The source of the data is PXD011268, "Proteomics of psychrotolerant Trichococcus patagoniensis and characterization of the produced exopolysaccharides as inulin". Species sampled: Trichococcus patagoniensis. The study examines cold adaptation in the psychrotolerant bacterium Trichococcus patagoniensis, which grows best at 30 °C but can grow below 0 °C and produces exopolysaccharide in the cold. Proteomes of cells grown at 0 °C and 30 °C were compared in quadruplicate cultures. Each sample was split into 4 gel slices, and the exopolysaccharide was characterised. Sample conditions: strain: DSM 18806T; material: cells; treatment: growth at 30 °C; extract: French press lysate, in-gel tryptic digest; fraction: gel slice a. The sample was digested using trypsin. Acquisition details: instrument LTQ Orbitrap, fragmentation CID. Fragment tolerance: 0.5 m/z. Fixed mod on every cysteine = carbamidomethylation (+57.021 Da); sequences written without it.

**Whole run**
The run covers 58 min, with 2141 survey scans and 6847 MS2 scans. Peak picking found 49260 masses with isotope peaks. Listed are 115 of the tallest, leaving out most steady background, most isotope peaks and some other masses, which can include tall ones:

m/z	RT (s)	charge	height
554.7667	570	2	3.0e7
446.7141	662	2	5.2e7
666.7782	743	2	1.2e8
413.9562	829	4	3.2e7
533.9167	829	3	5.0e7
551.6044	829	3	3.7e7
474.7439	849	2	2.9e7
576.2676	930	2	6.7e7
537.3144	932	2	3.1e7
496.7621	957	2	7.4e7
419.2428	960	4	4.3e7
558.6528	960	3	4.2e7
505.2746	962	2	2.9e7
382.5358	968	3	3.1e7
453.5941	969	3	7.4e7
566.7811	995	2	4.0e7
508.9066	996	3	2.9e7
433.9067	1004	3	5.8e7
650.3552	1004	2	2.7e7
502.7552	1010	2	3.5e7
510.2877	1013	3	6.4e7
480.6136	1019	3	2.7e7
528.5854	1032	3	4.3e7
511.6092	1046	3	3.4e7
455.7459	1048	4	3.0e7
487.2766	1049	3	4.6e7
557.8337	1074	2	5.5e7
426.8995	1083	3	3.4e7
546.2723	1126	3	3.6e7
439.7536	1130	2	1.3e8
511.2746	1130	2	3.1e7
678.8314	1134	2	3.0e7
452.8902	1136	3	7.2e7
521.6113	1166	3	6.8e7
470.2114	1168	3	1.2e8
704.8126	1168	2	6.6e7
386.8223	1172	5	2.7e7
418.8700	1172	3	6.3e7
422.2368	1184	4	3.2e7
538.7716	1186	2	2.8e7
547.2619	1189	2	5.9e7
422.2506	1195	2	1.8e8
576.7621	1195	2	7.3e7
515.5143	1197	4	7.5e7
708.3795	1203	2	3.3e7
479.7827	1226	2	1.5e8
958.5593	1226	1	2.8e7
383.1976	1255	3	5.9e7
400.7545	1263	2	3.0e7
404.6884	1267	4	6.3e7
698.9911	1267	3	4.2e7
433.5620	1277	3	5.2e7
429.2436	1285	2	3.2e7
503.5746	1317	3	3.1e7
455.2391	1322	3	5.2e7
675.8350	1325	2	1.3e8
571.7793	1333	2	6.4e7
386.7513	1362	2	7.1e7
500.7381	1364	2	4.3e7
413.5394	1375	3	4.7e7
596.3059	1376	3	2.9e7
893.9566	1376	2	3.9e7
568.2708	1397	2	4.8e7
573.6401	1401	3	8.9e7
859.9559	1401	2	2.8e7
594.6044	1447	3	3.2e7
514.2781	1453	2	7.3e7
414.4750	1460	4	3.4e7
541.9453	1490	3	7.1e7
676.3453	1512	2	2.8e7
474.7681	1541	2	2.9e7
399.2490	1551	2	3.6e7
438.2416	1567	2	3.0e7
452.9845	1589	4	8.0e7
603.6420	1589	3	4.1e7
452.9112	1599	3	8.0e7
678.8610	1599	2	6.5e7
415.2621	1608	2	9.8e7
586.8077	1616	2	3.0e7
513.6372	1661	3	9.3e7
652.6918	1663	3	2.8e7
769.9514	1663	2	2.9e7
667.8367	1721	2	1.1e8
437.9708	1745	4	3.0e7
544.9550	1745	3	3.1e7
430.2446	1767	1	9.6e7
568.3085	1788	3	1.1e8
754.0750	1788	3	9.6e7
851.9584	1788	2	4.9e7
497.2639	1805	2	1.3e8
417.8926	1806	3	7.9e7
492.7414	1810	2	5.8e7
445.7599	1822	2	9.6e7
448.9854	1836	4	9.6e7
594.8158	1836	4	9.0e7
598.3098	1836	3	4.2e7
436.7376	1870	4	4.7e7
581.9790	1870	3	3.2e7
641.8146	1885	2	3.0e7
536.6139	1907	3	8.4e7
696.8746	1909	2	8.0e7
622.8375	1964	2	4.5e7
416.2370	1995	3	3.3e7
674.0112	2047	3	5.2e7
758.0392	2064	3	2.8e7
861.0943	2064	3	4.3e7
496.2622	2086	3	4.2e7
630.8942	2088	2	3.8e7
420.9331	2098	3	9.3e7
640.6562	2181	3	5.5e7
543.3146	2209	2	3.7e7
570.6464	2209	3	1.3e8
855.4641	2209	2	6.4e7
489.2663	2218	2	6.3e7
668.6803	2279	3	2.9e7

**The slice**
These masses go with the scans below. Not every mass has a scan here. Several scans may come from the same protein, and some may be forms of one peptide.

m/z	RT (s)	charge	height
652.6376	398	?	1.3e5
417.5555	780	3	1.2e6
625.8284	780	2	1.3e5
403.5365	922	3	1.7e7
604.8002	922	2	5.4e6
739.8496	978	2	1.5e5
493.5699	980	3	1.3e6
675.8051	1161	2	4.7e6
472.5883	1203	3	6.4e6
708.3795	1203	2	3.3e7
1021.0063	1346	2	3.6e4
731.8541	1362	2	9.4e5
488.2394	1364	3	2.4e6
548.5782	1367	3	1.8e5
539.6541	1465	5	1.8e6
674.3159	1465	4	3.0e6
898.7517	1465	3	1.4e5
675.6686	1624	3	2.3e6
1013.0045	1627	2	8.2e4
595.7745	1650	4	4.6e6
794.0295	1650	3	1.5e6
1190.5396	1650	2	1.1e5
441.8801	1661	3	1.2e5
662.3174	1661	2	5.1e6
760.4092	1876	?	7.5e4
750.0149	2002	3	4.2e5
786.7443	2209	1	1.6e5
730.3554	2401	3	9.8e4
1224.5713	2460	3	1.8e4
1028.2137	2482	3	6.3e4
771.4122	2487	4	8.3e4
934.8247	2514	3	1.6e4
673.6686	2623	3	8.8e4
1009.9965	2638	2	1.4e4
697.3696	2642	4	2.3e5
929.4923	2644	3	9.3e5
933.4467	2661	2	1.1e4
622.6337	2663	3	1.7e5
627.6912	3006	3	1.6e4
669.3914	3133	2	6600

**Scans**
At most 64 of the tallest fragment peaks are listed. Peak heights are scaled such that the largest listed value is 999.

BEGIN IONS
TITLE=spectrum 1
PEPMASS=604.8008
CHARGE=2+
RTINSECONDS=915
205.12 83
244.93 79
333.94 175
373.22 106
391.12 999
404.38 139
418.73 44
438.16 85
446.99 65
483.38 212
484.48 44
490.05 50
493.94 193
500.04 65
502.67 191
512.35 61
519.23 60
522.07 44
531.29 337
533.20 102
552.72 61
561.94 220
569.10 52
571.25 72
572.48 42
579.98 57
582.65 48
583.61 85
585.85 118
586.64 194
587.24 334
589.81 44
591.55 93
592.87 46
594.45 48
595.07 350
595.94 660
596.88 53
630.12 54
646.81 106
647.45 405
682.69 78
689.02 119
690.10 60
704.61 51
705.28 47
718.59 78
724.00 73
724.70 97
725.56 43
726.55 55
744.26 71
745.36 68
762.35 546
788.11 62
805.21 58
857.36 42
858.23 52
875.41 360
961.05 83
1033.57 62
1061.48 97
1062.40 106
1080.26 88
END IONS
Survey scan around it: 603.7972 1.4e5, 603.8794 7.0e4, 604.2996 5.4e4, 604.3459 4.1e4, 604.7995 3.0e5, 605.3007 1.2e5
Assigned peaks: {"205.12": "b2", "333.94": "b3", "404.38": "y3", "438.16": "y7^2+", "446.99": "b4", "493.94": "y8-18^2+", "502.67": "y8^2+", "531.29": "y9^2+", "533.20": "y4", "595.94": "prec-18^2+", "647.45": "y5", "744.26": "y6-18", "762.35": "y6", "805.21": "b7", "857.36": "y7-18", "875.41": "y7", "1061.48": "y9", "1062.40": "b9"}
Peptide: FGELDNERTK
Reliability: 99%

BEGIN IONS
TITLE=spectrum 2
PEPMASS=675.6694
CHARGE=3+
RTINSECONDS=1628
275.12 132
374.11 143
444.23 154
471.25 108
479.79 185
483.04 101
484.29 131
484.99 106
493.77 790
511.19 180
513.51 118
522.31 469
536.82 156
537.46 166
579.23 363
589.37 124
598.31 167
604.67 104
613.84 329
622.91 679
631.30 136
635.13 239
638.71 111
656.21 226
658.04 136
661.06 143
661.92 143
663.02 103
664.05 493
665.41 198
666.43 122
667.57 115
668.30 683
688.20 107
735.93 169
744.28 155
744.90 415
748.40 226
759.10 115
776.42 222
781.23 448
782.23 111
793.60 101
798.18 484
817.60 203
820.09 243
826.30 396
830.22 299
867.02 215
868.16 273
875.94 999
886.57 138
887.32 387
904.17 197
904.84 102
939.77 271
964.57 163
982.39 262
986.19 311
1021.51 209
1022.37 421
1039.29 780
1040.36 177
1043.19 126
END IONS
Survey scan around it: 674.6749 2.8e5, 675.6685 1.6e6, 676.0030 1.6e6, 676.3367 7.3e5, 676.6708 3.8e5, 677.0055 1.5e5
Assigned peaks: {"275.12": "y3", "374.11": "y4", "444.23": "b9^2+", "493.77": "b10^2+", "522.31": "b11^2+", "579.23": "b12^2+", "598.31": "y12^2+", "613.84": "b13-18^2+", "622.91": "b13^2+", "668.30": "y6", "688.20": "b6", "744.90": "b15^2+", "759.10": "b7", "781.23": "y7", "782.23": "y7 13C", "826.30": "b16^2+ or y17^2+", "830.22": "b8", "868.16": "y8", "875.94": "b17^2+", "887.32": "b9", "904.17": "b18^2+", "939.77": "b19^2+", "982.39": "y9", "986.19": "b10", "1039.29": "y10", "1040.36": "y10 13C", "1043.19": "b11"}
Peptide: DMQKGQAAGVGNSIMYVGAK
Reliability: 99%

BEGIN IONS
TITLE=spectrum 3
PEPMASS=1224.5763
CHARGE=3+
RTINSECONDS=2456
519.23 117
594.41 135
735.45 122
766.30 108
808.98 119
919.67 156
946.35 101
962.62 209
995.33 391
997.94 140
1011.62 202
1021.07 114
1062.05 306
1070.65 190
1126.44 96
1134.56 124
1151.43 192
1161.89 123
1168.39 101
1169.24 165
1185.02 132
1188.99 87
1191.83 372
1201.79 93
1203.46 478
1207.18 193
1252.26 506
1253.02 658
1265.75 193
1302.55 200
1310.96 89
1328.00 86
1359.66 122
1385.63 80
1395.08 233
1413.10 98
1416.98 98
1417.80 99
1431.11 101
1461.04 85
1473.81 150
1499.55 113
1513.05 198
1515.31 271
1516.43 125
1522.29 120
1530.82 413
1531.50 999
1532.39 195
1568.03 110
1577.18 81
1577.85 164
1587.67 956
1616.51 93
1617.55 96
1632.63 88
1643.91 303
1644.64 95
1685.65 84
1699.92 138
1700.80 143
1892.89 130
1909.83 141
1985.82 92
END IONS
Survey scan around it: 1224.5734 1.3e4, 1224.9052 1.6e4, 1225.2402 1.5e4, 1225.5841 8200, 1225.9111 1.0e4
Assigned peaks: {"519.23": "y4", "594.41": "b7-18", "735.45": "y6", "766.30": "y12^2+ or b15-18^2+", "995.33": "y8", "1011.62": "b19-18^2+", "1062.05": "y17^2+", "1151.43": "b12-17", "1168.39": "b12", "1253.02": "y20^2+", "1265.75": "b23^2+ or b13", "1302.55": "y21^2+", "1359.66": "y22^2+", "1413.10": "b25^2+", "1416.98": "y23^2+", "1473.81": "y24^2+", "1513.05": "b27^2+", "1530.82": "y25^2+", "1531.50": "y12", "1532.39": "y12 13C", "1577.18": "b28^2+", "1587.67": "y26^2+", "1632.63": "y13", "1643.91": "y27^2+", "1892.89": "y15"}
Peptide: AGSGLLLNLDDVPQRETEMTPYEM(+15.99)M(+15.99)LSESQER
Reliability: 80%
Alternatives: AGSGLLLNLDDVPQRETEM(+15.99)TPYEMM(+15.99)LSESQER (prob. 15%)
Positional isomers that this scan does not fully resolve.

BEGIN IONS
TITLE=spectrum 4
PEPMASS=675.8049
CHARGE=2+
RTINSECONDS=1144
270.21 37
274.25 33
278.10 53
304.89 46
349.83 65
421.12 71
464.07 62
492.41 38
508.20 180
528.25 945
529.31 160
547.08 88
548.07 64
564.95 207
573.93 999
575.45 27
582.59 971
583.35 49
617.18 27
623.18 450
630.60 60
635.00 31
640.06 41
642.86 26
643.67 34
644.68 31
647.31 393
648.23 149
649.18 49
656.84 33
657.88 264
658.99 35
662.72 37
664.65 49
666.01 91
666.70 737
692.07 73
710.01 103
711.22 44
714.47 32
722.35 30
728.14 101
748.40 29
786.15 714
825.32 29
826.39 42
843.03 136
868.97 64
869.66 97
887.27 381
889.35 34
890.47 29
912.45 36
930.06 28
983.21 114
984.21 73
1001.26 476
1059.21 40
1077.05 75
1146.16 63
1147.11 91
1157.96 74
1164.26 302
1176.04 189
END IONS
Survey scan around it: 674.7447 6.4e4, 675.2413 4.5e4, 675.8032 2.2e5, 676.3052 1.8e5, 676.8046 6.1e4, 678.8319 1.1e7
Assigned peaks: {"421.12": "y3", "464.07": "b4", "508.20": "y4", "547.08": "b5-18", "564.95": "b5", "582.59": "y9^2+", "623.18": "y5", "666.70": "prec-18^2+", "710.01": "b6-18", "728.14": "b6", "786.15": "y6", "843.03": "b7", "887.27": "y7", "930.06": "b8", "983.21": "y8-18", "1001.26": "y8", "1059.21": "b9-18", "1164.26": "y9"}
Peptide: SVYNTYDSM(+15.99)VR
Reliability: 99%

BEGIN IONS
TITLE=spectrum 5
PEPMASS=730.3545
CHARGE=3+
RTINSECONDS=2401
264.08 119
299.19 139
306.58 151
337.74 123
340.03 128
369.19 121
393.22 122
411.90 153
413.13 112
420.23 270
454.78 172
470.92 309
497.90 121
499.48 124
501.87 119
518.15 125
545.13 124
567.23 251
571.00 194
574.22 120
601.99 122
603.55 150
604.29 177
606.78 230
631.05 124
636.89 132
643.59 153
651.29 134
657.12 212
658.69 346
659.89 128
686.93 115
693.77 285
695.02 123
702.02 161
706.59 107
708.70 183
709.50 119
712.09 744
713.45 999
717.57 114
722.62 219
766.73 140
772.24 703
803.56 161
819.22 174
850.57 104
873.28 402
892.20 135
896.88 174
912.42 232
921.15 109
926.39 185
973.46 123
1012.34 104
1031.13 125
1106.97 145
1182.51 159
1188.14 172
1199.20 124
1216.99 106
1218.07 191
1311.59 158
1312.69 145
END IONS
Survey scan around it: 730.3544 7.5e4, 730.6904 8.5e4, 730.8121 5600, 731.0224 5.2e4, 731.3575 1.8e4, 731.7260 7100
Assigned peaks: {"264.08": "a2", "393.22": "a3", "545.13": "b10^2+", "657.12": "y5", "658.69": "b12^2+", "766.73": "b14^2+", "772.24": "y6", "819.22": "b7 or y15-18^2+", "873.28": "y7", "926.39": "b17^2+", "1031.13": "y18^2+"}
Peptide: KYELDAVVIGEVTDDGM(+15.99)YR
Reliability: 90%

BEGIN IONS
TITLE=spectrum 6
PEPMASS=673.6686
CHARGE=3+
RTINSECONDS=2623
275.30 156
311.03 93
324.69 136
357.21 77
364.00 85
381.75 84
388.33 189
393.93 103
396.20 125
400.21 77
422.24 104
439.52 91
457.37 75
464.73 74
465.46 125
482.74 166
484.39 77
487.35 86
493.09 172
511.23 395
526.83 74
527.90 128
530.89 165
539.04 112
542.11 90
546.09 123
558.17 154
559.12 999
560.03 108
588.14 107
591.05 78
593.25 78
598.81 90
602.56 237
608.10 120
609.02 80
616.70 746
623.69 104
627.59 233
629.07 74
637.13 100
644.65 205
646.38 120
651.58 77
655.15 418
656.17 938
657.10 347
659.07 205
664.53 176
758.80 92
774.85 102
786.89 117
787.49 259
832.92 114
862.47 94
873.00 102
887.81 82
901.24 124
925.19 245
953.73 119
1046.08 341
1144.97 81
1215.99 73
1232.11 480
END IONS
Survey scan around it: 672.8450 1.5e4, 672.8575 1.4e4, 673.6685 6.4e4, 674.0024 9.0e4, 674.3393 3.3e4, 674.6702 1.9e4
Assigned peaks: {"275.30": "y3", "388.33": "y4", "487.35": "y9^2+", "559.12": "y6", "560.03": "y6 13C", "616.70": "b11^2+", "787.49": "y8", "832.92": "y15^2+", "873.00": "b16^2+", "901.24": "b17^2+", "925.19": "y17^2+"}
Peptide: AVALENATM(+15.99)EWIDGNLGAK
Reliability: 99%

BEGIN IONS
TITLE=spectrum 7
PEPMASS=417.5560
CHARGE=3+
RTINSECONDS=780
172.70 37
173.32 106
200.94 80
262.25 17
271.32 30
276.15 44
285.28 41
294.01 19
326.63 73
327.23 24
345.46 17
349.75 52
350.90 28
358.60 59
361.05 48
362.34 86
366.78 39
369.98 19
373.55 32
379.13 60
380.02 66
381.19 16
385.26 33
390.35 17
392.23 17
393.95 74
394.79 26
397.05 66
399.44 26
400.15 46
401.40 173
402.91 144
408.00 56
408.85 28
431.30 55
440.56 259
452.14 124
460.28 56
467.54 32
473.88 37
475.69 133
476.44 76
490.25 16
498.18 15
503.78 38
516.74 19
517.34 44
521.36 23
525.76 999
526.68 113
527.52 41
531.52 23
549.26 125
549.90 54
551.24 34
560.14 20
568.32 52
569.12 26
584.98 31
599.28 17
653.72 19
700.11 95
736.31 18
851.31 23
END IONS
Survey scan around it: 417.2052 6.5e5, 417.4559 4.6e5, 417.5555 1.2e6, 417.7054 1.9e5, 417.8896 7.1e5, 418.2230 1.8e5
Assigned peaks: {"200.94": "b2", "452.14": "y3", "525.76": "y10^2+", "551.24": "y4", "700.11": "b8", "851.31": "y8"}
Peptide: SIAKDGGAVNYR
Reliability: 99%

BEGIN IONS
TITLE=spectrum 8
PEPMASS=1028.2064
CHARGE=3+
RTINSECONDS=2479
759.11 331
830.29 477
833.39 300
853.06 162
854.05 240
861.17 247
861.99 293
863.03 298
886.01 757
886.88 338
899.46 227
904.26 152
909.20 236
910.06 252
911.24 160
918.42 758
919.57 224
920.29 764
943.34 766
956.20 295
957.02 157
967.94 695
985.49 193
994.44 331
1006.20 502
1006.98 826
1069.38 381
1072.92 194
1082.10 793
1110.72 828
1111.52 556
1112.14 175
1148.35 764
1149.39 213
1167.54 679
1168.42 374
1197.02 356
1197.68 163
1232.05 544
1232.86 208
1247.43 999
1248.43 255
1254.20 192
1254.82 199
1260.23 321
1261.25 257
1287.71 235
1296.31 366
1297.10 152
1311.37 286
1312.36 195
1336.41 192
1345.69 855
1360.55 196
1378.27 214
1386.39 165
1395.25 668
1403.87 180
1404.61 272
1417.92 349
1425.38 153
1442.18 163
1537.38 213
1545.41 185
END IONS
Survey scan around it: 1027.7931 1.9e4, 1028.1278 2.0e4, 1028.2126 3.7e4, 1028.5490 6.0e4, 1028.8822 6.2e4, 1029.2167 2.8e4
Assigned peaks: {"833.39": "b17^2+", "861.99": "b18^2+", "918.42": "b19^2+", "920.29": "y9", "943.34": "y20^2+", "956.20": "b9", "957.02": "b9 13C", "967.94": "b20^2+", "1069.38": "b10", "1072.92": "b22-18^2+", "1082.10": "b22^2+", "1110.72": "b23^2+", "1148.35": "y11", "1149.39": "y11 13C", "1197.02": "b25^2+", "1247.43": "y12", "1248.43": "y12 13C", "1254.82": "y26^2+", "1296.31": "b27^2+", "1345.69": "b28^2+", "1360.55": "y13", "1395.25": "b29^2+", "1404.61": "y29^2+"}
Peptide: KFPTTGPQVLQGPGEGAGIVDIGDGQAVVFK
Reliability: 90%

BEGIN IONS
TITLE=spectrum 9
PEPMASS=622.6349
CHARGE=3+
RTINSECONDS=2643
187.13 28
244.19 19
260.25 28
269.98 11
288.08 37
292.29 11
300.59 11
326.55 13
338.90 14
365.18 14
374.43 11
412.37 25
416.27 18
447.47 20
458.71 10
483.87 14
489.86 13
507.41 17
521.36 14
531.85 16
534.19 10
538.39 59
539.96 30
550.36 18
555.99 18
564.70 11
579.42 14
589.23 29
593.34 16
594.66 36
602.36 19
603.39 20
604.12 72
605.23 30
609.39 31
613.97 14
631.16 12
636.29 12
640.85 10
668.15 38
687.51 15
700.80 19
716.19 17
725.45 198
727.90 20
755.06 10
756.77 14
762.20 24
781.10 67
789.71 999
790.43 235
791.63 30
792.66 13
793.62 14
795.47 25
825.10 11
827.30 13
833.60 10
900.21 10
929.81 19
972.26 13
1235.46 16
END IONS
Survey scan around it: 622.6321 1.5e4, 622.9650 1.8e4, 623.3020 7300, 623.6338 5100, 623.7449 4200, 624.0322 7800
Assigned peaks: {"288.08": "b2", "412.37": "y10^3+", "447.47": "y7^2+", "668.15": "y11^2+", "725.45": "y12^2+", "781.10": "y6", "789.71": "y13^2+", "795.47": "b13^2+"}
Peptide: TWEDVPDEIKETFEK
Reliability: 99%

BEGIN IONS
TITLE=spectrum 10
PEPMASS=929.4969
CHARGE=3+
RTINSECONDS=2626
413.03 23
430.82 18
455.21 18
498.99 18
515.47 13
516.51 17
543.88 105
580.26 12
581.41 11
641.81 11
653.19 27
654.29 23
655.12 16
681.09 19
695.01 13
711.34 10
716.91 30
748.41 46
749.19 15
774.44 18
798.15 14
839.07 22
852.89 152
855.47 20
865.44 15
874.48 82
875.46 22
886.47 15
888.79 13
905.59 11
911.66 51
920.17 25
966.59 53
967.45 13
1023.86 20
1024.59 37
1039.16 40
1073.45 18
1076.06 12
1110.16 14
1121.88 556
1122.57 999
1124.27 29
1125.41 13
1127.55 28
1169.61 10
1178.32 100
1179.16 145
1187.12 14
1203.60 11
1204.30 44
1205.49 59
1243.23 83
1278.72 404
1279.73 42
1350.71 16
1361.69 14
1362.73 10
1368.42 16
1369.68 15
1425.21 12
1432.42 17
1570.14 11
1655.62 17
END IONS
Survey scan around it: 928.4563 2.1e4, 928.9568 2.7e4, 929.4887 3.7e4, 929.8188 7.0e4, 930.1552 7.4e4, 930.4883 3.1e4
Assigned peaks: {"413.03": "b4-18", "543.88": "b5", "716.91": "y13^2+", "748.41": "y21^3+", "852.89": "y24^3+", "874.48": "y16^2+", "966.59": "y18^2+", "1039.16": "b10", "1122.57": "y21^2+", "1178.32": "y22^2+", "1243.23": "y23^2+", "1278.72": "y24^2+"}
Peptide: MVAELPVDALAEDAPVYYKPTAVPAR
Reliability: 99%

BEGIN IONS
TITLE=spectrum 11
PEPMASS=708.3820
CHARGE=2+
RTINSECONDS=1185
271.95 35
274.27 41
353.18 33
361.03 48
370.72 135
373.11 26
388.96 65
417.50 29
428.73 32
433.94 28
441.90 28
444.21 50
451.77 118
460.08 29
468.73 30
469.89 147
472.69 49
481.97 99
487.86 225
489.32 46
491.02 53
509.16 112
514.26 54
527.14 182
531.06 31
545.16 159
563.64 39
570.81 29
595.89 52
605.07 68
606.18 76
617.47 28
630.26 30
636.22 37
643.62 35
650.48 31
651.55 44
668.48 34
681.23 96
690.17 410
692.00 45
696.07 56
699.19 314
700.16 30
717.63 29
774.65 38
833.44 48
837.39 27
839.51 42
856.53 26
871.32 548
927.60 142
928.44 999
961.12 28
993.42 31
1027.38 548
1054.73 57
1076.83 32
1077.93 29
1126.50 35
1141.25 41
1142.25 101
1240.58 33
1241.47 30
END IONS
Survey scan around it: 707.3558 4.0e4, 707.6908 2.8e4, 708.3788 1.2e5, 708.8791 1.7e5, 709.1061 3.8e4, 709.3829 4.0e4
Assigned peaks: {"271.95": "b3-18", "361.03": "a4", "373.11": "y3", "388.96": "b4", "444.21": "y4", "460.08": "a5", "469.89": "b5-18", "487.86": "b5", "527.14": "b6-18", "545.16": "b6", "630.26": "y6", "681.23": "b8-18", "871.32": "y9", "928.44": "y10", "1027.38": "y11", "1126.50": "y12", "1142.25": "b13"}
Peptide: TSTVVGPGSDAAVVR
Reliability: 99%

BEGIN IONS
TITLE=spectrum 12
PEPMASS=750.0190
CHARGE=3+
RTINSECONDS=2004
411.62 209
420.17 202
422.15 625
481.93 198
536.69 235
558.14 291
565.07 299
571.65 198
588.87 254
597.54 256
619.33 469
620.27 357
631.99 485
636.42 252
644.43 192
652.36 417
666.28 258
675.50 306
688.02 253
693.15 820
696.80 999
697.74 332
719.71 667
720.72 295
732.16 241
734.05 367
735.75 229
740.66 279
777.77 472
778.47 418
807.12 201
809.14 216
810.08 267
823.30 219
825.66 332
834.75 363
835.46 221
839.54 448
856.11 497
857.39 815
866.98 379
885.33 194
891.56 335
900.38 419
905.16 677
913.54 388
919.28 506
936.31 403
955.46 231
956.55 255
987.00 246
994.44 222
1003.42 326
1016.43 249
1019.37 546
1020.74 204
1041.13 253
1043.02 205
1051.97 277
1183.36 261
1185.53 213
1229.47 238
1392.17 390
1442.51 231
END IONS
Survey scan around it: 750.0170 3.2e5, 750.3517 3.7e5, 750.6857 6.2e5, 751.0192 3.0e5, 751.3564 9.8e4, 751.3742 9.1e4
Assigned peaks: {"422.15": "y3", "558.14": "y9^2+", "631.99": "b10^2+", "693.15": "y6", "696.80": "b11^2+", "778.47": "b12^2+", "807.12": "b13^2+", "856.11": "y7", "857.39": "b14^2+", "994.44": "b16^2+", "1019.37": "b8", "1229.47": "y10"}
Peptide: IYREWGLTDEEYGTICDK
Reliability: 99%

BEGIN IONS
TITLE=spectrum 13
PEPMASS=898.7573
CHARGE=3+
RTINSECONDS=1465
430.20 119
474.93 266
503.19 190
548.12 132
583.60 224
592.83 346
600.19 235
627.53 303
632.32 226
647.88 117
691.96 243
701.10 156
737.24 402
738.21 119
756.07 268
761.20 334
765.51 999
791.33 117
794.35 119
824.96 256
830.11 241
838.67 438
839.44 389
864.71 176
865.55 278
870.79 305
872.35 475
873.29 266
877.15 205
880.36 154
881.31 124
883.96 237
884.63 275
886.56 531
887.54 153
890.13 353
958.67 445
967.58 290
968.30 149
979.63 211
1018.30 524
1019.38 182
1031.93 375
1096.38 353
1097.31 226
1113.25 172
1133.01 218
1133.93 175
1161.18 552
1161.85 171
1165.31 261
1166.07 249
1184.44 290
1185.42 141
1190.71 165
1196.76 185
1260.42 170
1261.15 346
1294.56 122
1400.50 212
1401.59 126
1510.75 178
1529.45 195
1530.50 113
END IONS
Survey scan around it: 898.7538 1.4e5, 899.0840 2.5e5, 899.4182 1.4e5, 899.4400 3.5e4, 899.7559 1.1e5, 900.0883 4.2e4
Assigned peaks: {"430.20": "b4", "503.19": "y4", "592.83": "b12^2+", "600.19": "b6", "632.32": "y5", "701.10": "b14^2+", "737.24": "b7", "738.21": "b7 13C", "761.20": "y6", "765.51": "b15^2+", "791.33": "y13^2+", "794.35": "b8", "838.67": "b16^2+", "864.71": "y14^2+", "890.13": "y7", "967.58": "b18^2+", "979.63": "y17^2+", "1018.30": "y8", "1019.38": "y8 13C", "1031.93": "b19^2+", "1096.38": "b20^2+", "1113.25": "b11", "1133.01": "y20^2+", "1161.18": "b21^2+", "1165.31": "y9", "1184.44": "b12", "1185.42": "b12 13C", "1190.71": "y21^2+", "1196.76": "b22^2+", "1260.42": "b23^2+", "1294.56": "y10", "1400.50": "b14", "1401.59": "b14 13C", "1529.45": "b15", "1530.50": "b15 13C"}
Peptide: TGRDGIHGATFASEEFKEEEEAQR
Reliability: 99%

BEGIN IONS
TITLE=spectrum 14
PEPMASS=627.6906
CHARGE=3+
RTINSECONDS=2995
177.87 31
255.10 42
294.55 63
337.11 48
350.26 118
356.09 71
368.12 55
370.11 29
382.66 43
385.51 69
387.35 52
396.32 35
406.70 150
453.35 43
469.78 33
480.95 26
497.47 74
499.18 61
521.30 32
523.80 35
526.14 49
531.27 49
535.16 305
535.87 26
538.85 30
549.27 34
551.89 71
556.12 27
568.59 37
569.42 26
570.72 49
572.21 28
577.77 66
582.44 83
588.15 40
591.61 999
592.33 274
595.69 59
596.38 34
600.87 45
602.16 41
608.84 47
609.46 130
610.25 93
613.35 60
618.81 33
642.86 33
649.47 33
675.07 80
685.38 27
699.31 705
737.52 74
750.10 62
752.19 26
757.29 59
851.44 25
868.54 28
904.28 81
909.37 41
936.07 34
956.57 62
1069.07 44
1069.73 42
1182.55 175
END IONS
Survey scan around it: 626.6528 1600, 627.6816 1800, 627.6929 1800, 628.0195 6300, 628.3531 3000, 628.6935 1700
Assigned peaks: {"350.26": "y6^2+", "406.70": "y7^2+", "531.27": "y4", "535.16": "b11^2+", "591.61": "b12^2+", "602.16": "y5", "699.31": "y6", "956.57": "b10", "1069.73": "b11", "1182.55": "b12"}
Peptide: EGSAAKDLLALLPAINER
Reliability: 90%

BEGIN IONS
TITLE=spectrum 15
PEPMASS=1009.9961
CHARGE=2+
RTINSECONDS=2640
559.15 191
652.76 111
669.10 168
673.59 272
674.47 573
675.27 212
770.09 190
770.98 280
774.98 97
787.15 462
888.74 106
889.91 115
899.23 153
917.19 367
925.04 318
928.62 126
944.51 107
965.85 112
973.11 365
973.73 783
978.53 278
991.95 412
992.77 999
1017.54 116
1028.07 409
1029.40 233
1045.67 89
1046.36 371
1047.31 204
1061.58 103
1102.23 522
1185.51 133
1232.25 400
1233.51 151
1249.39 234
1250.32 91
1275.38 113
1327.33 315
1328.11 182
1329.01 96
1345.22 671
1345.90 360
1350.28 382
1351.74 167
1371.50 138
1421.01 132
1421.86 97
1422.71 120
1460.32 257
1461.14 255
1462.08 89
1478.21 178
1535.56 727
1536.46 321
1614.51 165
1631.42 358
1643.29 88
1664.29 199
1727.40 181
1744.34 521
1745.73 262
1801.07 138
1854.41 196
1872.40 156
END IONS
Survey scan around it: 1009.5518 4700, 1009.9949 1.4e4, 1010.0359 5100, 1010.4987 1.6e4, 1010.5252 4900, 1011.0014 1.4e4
The same neutral mass as scan 6, at another charge and at about the same time. Shared peaks include scan 6's y6, y8 and y17^2+.
Assigned peaks: {"559.15": "y6", "669.10": "b7", "770.09": "b8", "787.15": "y8", "899.23": "b9-18", "917.19": "b9", "925.04": "y17^2+", "973.11": "y9", "1046.36": "b10", "1047.31": "b10 13C", "1102.23": "y10", "1232.25": "b11", "1249.39": "y11", "1250.32": "y11 13C", "1327.33": "b12-18", "1345.22": "b12", "1350.28": "y12", "1460.32": "b13", "1461.14": "b13 13C", "1535.56": "y14", "1536.46": "y14 13C", "1614.51": "b15-17", "1631.42": "b15", "1664.29": "y15", "1727.40": "b16-17", "1744.34": "b16", "1872.40": "b18"}
Peptide: AVALENATM(+15.99)EWIDGNLGAK
Reliability: 99%

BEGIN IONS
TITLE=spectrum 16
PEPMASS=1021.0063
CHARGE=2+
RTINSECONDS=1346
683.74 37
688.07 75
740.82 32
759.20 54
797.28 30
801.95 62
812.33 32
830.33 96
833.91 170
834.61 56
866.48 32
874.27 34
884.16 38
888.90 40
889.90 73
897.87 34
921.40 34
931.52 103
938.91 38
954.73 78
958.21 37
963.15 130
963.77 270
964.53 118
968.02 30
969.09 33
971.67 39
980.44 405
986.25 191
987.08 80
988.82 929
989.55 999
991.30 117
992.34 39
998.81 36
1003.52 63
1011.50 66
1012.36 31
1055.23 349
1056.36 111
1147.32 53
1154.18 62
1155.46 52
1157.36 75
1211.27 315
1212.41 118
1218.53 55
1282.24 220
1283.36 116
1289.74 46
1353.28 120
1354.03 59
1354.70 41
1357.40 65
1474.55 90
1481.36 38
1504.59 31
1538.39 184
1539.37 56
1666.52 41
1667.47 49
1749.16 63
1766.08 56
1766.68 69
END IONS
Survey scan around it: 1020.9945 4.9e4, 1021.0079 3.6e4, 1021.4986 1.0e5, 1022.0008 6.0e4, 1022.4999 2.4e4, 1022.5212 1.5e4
Against scan 2, the neutral mass is about 16.01 Da heavier. The peaks in common include that scan's b6, b7, b8 and b10. Moved by the same mass: scan 2's y7 to 797.28, y8 to 884.16, y10 to 1055.23.
Assigned peaks: {"688.07": "b6", "759.20": "b7", "797.28": "y7", "830.33": "b8", "833.91": "y17^2+", "884.16": "y8", "897.87": "y18^2+", "958.21": "a10", "963.77": "y19^2+", "969.09": "b10-17", "986.25": "b10", "987.08": "b10 13C", "1055.23": "y10", "1056.36": "y10 13C", "1154.18": "y11", "1157.36": "b12", "1211.27": "y12", "1212.41": "y12 13C", "1282.24": "y13", "1283.36": "y13 13C", "1353.28": "y14", "1357.40": "b14", "1481.36": "y15", "1504.59": "b15", "1538.39": "y16", "1539.37": "y16 13C", "1666.52": "y17", "1667.47": "b16", "1766.68": "b17"}
Peptide: DMQKGQAAGVGNSIM(+15.99)YVGAK
Reliability: 99%

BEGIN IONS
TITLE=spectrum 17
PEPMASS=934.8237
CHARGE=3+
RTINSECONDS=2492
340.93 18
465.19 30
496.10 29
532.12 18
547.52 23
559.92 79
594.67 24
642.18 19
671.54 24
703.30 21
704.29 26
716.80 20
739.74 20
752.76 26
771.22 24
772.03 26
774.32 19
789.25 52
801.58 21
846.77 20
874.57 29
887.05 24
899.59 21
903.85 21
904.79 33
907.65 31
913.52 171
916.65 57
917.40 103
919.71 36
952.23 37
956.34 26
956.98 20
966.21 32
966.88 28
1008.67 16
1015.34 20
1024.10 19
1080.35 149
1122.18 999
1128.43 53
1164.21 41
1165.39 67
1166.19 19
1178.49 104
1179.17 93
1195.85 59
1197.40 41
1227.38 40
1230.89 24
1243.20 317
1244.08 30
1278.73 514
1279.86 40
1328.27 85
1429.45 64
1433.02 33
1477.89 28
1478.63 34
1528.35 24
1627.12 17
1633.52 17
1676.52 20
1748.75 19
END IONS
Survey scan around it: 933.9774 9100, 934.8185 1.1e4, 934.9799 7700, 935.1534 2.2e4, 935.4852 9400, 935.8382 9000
Relative to scan 10, this peptide measures about 15.98 Da heavier. Shared peaks include scan 10's y13^2+, y16^2+, y18^2+, y21^2+, y22^2+, y23^2+ and y24^2+.
Assigned peaks: {"496.10": "y5-17", "716.80": "y13^2+", "874.57": "y16^2+", "966.21": "y18^2+", "1122.18": "y21^2+", "1165.39": "y10", "1178.49": "y22^2+", "1243.20": "y23^2+", "1278.73": "y24^2+", "1328.27": "y25^2+", "1676.52": "y15"}
Peptide: M(+15.99)VAELPVDALAEDAPVYYKPTAVPAR
Reliability: 99%

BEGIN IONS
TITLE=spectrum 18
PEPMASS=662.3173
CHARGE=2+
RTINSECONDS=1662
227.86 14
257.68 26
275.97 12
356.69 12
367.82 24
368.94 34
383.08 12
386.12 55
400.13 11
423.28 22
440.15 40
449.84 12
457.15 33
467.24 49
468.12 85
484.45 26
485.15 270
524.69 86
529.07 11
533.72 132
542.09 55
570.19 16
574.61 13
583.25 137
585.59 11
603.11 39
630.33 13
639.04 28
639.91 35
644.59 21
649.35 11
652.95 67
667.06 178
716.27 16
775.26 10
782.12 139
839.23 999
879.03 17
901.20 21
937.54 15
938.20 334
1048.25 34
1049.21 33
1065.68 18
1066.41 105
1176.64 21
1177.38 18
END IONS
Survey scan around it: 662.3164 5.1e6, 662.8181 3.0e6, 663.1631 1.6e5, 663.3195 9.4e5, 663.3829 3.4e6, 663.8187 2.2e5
Assigned peaks: {"275.97": "y2", "367.82": "b4-18", "368.94": "b4-17", "386.12": "b4", "457.15": "a5", "467.24": "b5-18", "468.12": "b5-17", "485.15": "b5", "524.69": "y9-18^2+", "533.72": "y9^2+", "542.09": "b6", "583.25": "y10^2+", "639.04": "b7-18", "639.91": "b7-17", "667.06": "y5", "782.12": "y6", "839.23": "y7", "901.20": "b9", "938.20": "y8", "1066.41": "y9"}
Peptide: SAVQVGDPFM(+15.99)EK
Reliability: 99%

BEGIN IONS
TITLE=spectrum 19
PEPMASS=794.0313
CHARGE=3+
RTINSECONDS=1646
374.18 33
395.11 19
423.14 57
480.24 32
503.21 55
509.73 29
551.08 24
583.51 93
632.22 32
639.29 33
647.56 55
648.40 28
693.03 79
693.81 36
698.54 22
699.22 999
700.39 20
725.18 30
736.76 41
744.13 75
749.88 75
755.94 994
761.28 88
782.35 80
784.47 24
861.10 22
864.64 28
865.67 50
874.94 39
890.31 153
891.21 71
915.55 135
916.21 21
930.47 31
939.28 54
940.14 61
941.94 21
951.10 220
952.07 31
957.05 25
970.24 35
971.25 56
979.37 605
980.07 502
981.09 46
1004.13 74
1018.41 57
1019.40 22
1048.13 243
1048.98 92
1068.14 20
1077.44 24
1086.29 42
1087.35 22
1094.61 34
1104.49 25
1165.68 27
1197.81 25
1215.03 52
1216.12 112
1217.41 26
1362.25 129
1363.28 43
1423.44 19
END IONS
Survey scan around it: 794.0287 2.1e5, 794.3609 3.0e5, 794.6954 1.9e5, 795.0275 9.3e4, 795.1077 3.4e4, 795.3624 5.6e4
Compared with scan 13, the neutral mass is about 314.18 Da lighter. Shared peaks include scan 13's y4, y5, y6, y7, y8 and y17^2+. Moved by the same mass, divided by the ion's charge: that scan's b7 to 423.14 (b4 here), b8 to 480.24 (b5 here), b19^2+ to 874.94 (b16^2+ here), b21^2+ to 1004.13 (b18^2+ here).
Assigned peaks: {"374.18": "y3", "423.14": "b4", "480.24": "b5", "503.21": "y4", "509.73": "y8^2+", "583.51": "y9^2+ or b16^3+", "632.22": "y5", "699.22": "y18^3+", "755.94": "y12^2+", "761.28": "y6", "874.94": "b16^2+", "890.31": "y7", "891.21": "y7 13C", "915.55": "y15^2+", "951.10": "y16^2+", "979.37": "y17^2+", "1004.13": "b18^2+", "1018.41": "y8", "1019.40": "y8 13C", "1048.13": "y18^2+", "1104.49": "y19^2+", "1423.44": "y11"}
Peptide: DGIHGATFASEEFKEEEEAQR
Reliability: 99%

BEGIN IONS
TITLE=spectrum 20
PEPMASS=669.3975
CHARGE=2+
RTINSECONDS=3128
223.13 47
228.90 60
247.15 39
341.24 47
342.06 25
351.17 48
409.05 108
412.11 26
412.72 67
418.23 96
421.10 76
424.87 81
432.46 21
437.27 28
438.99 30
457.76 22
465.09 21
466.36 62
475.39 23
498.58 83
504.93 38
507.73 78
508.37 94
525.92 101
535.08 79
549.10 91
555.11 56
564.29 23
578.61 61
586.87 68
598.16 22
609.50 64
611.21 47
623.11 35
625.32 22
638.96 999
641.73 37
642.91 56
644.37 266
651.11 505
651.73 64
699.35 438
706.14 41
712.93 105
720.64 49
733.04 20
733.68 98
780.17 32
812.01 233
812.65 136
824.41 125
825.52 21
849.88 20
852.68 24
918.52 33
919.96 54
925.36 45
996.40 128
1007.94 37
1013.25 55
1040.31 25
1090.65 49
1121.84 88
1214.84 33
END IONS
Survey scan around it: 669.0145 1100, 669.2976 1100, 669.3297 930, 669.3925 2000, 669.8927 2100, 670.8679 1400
Assigned peaks: {"228.90": "b2", "418.23": "y3", "498.58": "y9^2+", "508.37": "b5-18", "525.92": "b5", "638.96": "b6", "699.35": "y6", "812.01": "y7", "925.36": "y8", "996.40": "y9"}
Peptide: DLLALLPAINER
Reliability: 98%

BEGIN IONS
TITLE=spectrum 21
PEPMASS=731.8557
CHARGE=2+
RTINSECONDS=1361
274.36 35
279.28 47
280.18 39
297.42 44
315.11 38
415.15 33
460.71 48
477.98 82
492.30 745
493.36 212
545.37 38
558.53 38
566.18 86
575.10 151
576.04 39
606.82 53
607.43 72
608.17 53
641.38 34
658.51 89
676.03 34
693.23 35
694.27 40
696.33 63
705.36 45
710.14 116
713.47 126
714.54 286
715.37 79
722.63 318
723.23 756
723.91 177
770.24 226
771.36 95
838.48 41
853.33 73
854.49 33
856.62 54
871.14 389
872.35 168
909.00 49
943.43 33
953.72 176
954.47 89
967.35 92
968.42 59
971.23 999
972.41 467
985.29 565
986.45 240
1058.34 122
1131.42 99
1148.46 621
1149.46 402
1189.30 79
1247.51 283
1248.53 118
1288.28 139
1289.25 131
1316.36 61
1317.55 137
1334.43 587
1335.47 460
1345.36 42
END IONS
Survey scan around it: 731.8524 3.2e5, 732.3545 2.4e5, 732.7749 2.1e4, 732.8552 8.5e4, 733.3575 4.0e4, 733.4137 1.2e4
Assigned peaks: {"315.11": "b3", "477.98": "b4", "492.30": "y4", "493.36": "y4 13C", "575.10": "b5-17", "576.04": "b5-17 13C", "693.23": "b6", "722.63": "prec-18^2+", "770.24": "y6", "771.36": "y6 13C", "853.33": "y7-18", "854.49": "y7-18 13C", "871.14": "y7", "967.35": "y8-18", "971.23": "b8", "972.41": "b8 13C", "985.29": "y8", "986.45": "y8 13C", "1058.34": "b9", "1131.42": "y9-17", "1148.46": "y9", "1149.46": "y9 13C", "1189.30": "b10", "1247.51": "y10", "1248.53": "y10 13C", "1288.28": "b11", "1289.25": "b11 13C", "1316.36": "y11-18", "1317.55": "y11-17", "1334.43": "y11", "1335.47": "y11 13C"}
Peptide: KSVYNTYDSMVR
Reliability: 99%

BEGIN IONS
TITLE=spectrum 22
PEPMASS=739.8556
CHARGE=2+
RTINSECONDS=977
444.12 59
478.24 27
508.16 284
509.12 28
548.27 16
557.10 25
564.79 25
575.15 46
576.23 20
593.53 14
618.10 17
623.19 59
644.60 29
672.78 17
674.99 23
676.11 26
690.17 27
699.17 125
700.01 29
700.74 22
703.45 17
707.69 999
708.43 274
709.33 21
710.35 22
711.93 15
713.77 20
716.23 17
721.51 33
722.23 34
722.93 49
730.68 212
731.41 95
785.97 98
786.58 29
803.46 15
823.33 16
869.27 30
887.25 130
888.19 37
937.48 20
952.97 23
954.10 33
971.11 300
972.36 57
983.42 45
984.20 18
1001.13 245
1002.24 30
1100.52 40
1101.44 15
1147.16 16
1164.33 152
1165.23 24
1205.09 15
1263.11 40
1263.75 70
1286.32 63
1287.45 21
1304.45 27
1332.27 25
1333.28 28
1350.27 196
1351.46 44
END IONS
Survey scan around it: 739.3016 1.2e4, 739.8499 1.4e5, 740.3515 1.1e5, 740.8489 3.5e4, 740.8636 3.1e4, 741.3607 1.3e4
Relative to scan 21, this peptide measures about 16.00 Da heavier. The peaks in common include that scan's b4 and b8. Moved by the same mass: scan 21's b11 to 1304.45, y4 to 508.16, y6 to 785.97, y7 to 887.25, y8 to 1001.13.
Assigned peaks: {"444.12": "y7^2+", "478.24": "b4", "508.16": "y4", "509.12": "y4 13C", "575.15": "b5-17", "576.23": "b5-17 13C", "674.99": "b6-18", "676.11": "b6-17", "730.68": "prec-18^2+", "785.97": "y6", "869.27": "y7-18", "887.25": "y7", "888.19": "y7 13C", "954.10": "b8-17", "971.11": "b8", "1001.13": "y8", "1002.24": "y8 13C", "1164.33": "y9", "1165.23": "y9 13C", "1286.32": "b11-18", "1304.45": "b11", "1332.27": "y11-18", "1333.28": "y11-17", "1350.27": "y11", "1351.46": "y11 13C"}
Peptide: KSVYNTYDSM(+15.99)VR
Reliability: 99%

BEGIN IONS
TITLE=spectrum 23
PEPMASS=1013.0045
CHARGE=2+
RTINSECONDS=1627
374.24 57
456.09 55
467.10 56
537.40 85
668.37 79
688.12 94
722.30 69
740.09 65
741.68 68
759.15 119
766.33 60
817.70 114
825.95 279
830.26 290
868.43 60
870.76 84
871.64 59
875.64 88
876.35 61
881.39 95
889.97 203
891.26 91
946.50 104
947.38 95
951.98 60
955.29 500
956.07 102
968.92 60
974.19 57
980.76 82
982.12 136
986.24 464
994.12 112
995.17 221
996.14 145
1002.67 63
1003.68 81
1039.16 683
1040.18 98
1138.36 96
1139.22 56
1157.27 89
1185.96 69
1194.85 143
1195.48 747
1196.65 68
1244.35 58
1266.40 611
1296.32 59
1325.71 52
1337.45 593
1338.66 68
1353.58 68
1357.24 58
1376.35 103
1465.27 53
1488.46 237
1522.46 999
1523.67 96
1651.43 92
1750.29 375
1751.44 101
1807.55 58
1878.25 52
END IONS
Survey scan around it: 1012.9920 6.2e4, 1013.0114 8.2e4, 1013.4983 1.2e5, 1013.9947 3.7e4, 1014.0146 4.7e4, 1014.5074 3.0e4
Same neutral mass as scan 2, in a different charge state and at about the same time. Shared peaks include that scan's b6, b7, b8, b10, b17^2+, y8, y9 and y10.
Assigned peaks: {"688.12": "b6", "759.15": "b7", "825.95": "y17^2+", "830.26": "b8", "868.43": "y8", "875.64": "b17^2+", "889.97": "y18^2+", "946.50": "y19-18^2+", "955.29": "y19^2+", "982.12": "y9", "986.24": "b10", "1003.68": "prec-18^2+", "1039.16": "y10", "1040.18": "y10 13C", "1138.36": "y11", "1157.27": "b12", "1195.48": "y12", "1196.65": "y12 13C", "1244.35": "b13", "1266.40": "y13", "1337.45": "y14", "1488.46": "b15", "1522.46": "y16", "1651.43": "b16", "1807.55": "b18"}
Peptide: DMQKGQAAGVGNSIMYVGAK
Reliability: 99%

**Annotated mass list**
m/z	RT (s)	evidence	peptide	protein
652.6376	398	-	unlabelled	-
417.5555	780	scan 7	SIAKDGGAVNYR	Iron-regulated ABC transporter membrane component SufB (A0A2T5IIW4)
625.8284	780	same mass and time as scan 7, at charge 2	SIAKDGGAVNYR	Iron-regulated ABC transporter membrane component SufB (A0A2T5IIW4)
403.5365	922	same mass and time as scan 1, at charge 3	FGELDNERTK	purL
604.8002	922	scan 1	FGELDNERTK	purL
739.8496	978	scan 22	KSVYNTYDSM(+15.99)VR	purL
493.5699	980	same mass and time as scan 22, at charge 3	KSVYNTYDSM(+15.99)VR	purL
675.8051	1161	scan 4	SVYNTYDSM(+15.99)VR	purL
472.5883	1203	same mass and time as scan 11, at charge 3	TSTVVGPGSDAAVVR	purL
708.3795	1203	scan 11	TSTVVGPGSDAAVVR	purL
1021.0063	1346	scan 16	DMQKGQAAGVGNSIM(+15.99)YVGAK	purL
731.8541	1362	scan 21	KSVYNTYDSMVR	purL
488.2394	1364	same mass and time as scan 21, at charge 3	KSVYNTYDSMVR	purL
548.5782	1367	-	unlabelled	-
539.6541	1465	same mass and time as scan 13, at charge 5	TGRDGIHGATFASEEFKEEEEAQR	purL
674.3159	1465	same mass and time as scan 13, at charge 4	TGRDGIHGATFASEEFKEEEEAQR	purL
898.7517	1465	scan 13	TGRDGIHGATFASEEFKEEEEAQR	purL
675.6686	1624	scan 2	DMQKGQAAGVGNSIMYVGAK	purL
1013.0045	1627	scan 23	DMQKGQAAGVGNSIMYVGAK	purL
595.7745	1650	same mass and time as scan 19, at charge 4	DGIHGATFASEEFKEEEEAQR	purL
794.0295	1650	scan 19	DGIHGATFASEEFKEEEEAQR	purL
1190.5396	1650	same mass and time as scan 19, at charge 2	DGIHGATFASEEFKEEEEAQR	purL
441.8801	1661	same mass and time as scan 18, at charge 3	SAVQVGDPFM(+15.99)EK	purL
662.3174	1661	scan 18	SAVQVGDPFM(+15.99)EK	purL
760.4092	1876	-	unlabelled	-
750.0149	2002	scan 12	IYREWGLTDEEYGTICDK	purL
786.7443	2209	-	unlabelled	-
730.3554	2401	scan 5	KYELDAVVIGEVTDDGM(+15.99)YR	purL
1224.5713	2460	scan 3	AGSGLLLNLDDVPQRETEMTPYEM(+15.99)M(+15.99)LSESQER (site uncertain)	purL
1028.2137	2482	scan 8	KFPTTGPQVLQGPGEGAGIVDIGDGQAVVFK	purL
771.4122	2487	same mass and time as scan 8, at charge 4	KFPTTGPQVLQGPGEGAGIVDIGDGQAVVFK	purL
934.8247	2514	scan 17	M(+15.99)VAELPVDALAEDAPVYYKPTAVPAR	purL
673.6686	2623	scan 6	AVALENATM(+15.99)EWIDGNLGAK	Iron-regulated ABC transporter membrane component SufB (A0A2T5IIW4)
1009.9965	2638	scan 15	AVALENATM(+15.99)EWIDGNLGAK	Iron-regulated ABC transporter membrane component SufB (A0A2T5IIW4)
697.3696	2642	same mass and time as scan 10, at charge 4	MVAELPVDALAEDAPVYYKPTAVPAR	purL
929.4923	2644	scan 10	MVAELPVDALAEDAPVYYKPTAVPAR	purL
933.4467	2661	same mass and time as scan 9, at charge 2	TWEDVPDEIKETFEK	Iron-regulated ABC transporter membrane component SufB (A0A2T5IIW4)
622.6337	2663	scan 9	TWEDVPDEIKETFEK	Iron-regulated ABC transporter membrane component SufB (A0A2T5IIW4)
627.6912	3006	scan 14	EGSAAKDLLALLPAINER	ade
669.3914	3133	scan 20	DLLALLPAINER	ade

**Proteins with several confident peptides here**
- Scans 1, 2, 3, 4, 5, 8, 10, 11, 12, 13, 16, 17, 18, 19, 21, 22 and 23: 13 peptides of Phosphoribosylformylglycinamidine synthase subunit PurL (purL, A0A2T5IIH5). These scans cover residues 16-33, 66-96, 139-148, 198-253, 292-323, 342-360, 367-392 and 426-452 of its 742 residues.
- Scans 6, 7, 9 and 15: 3 peptides of Iron-regulated ABC transporter membrane component SufB (C8U37_11210, A0A2T5IIW4). These scans cover residues 90-104, 275-293 and 345-356 of its 464 residues.
- Scans 14 and 20: 2 peptides of Adenine deaminase (ade, A0A2T5IGM6). These scans cover residues 243-260 of its 574 residues.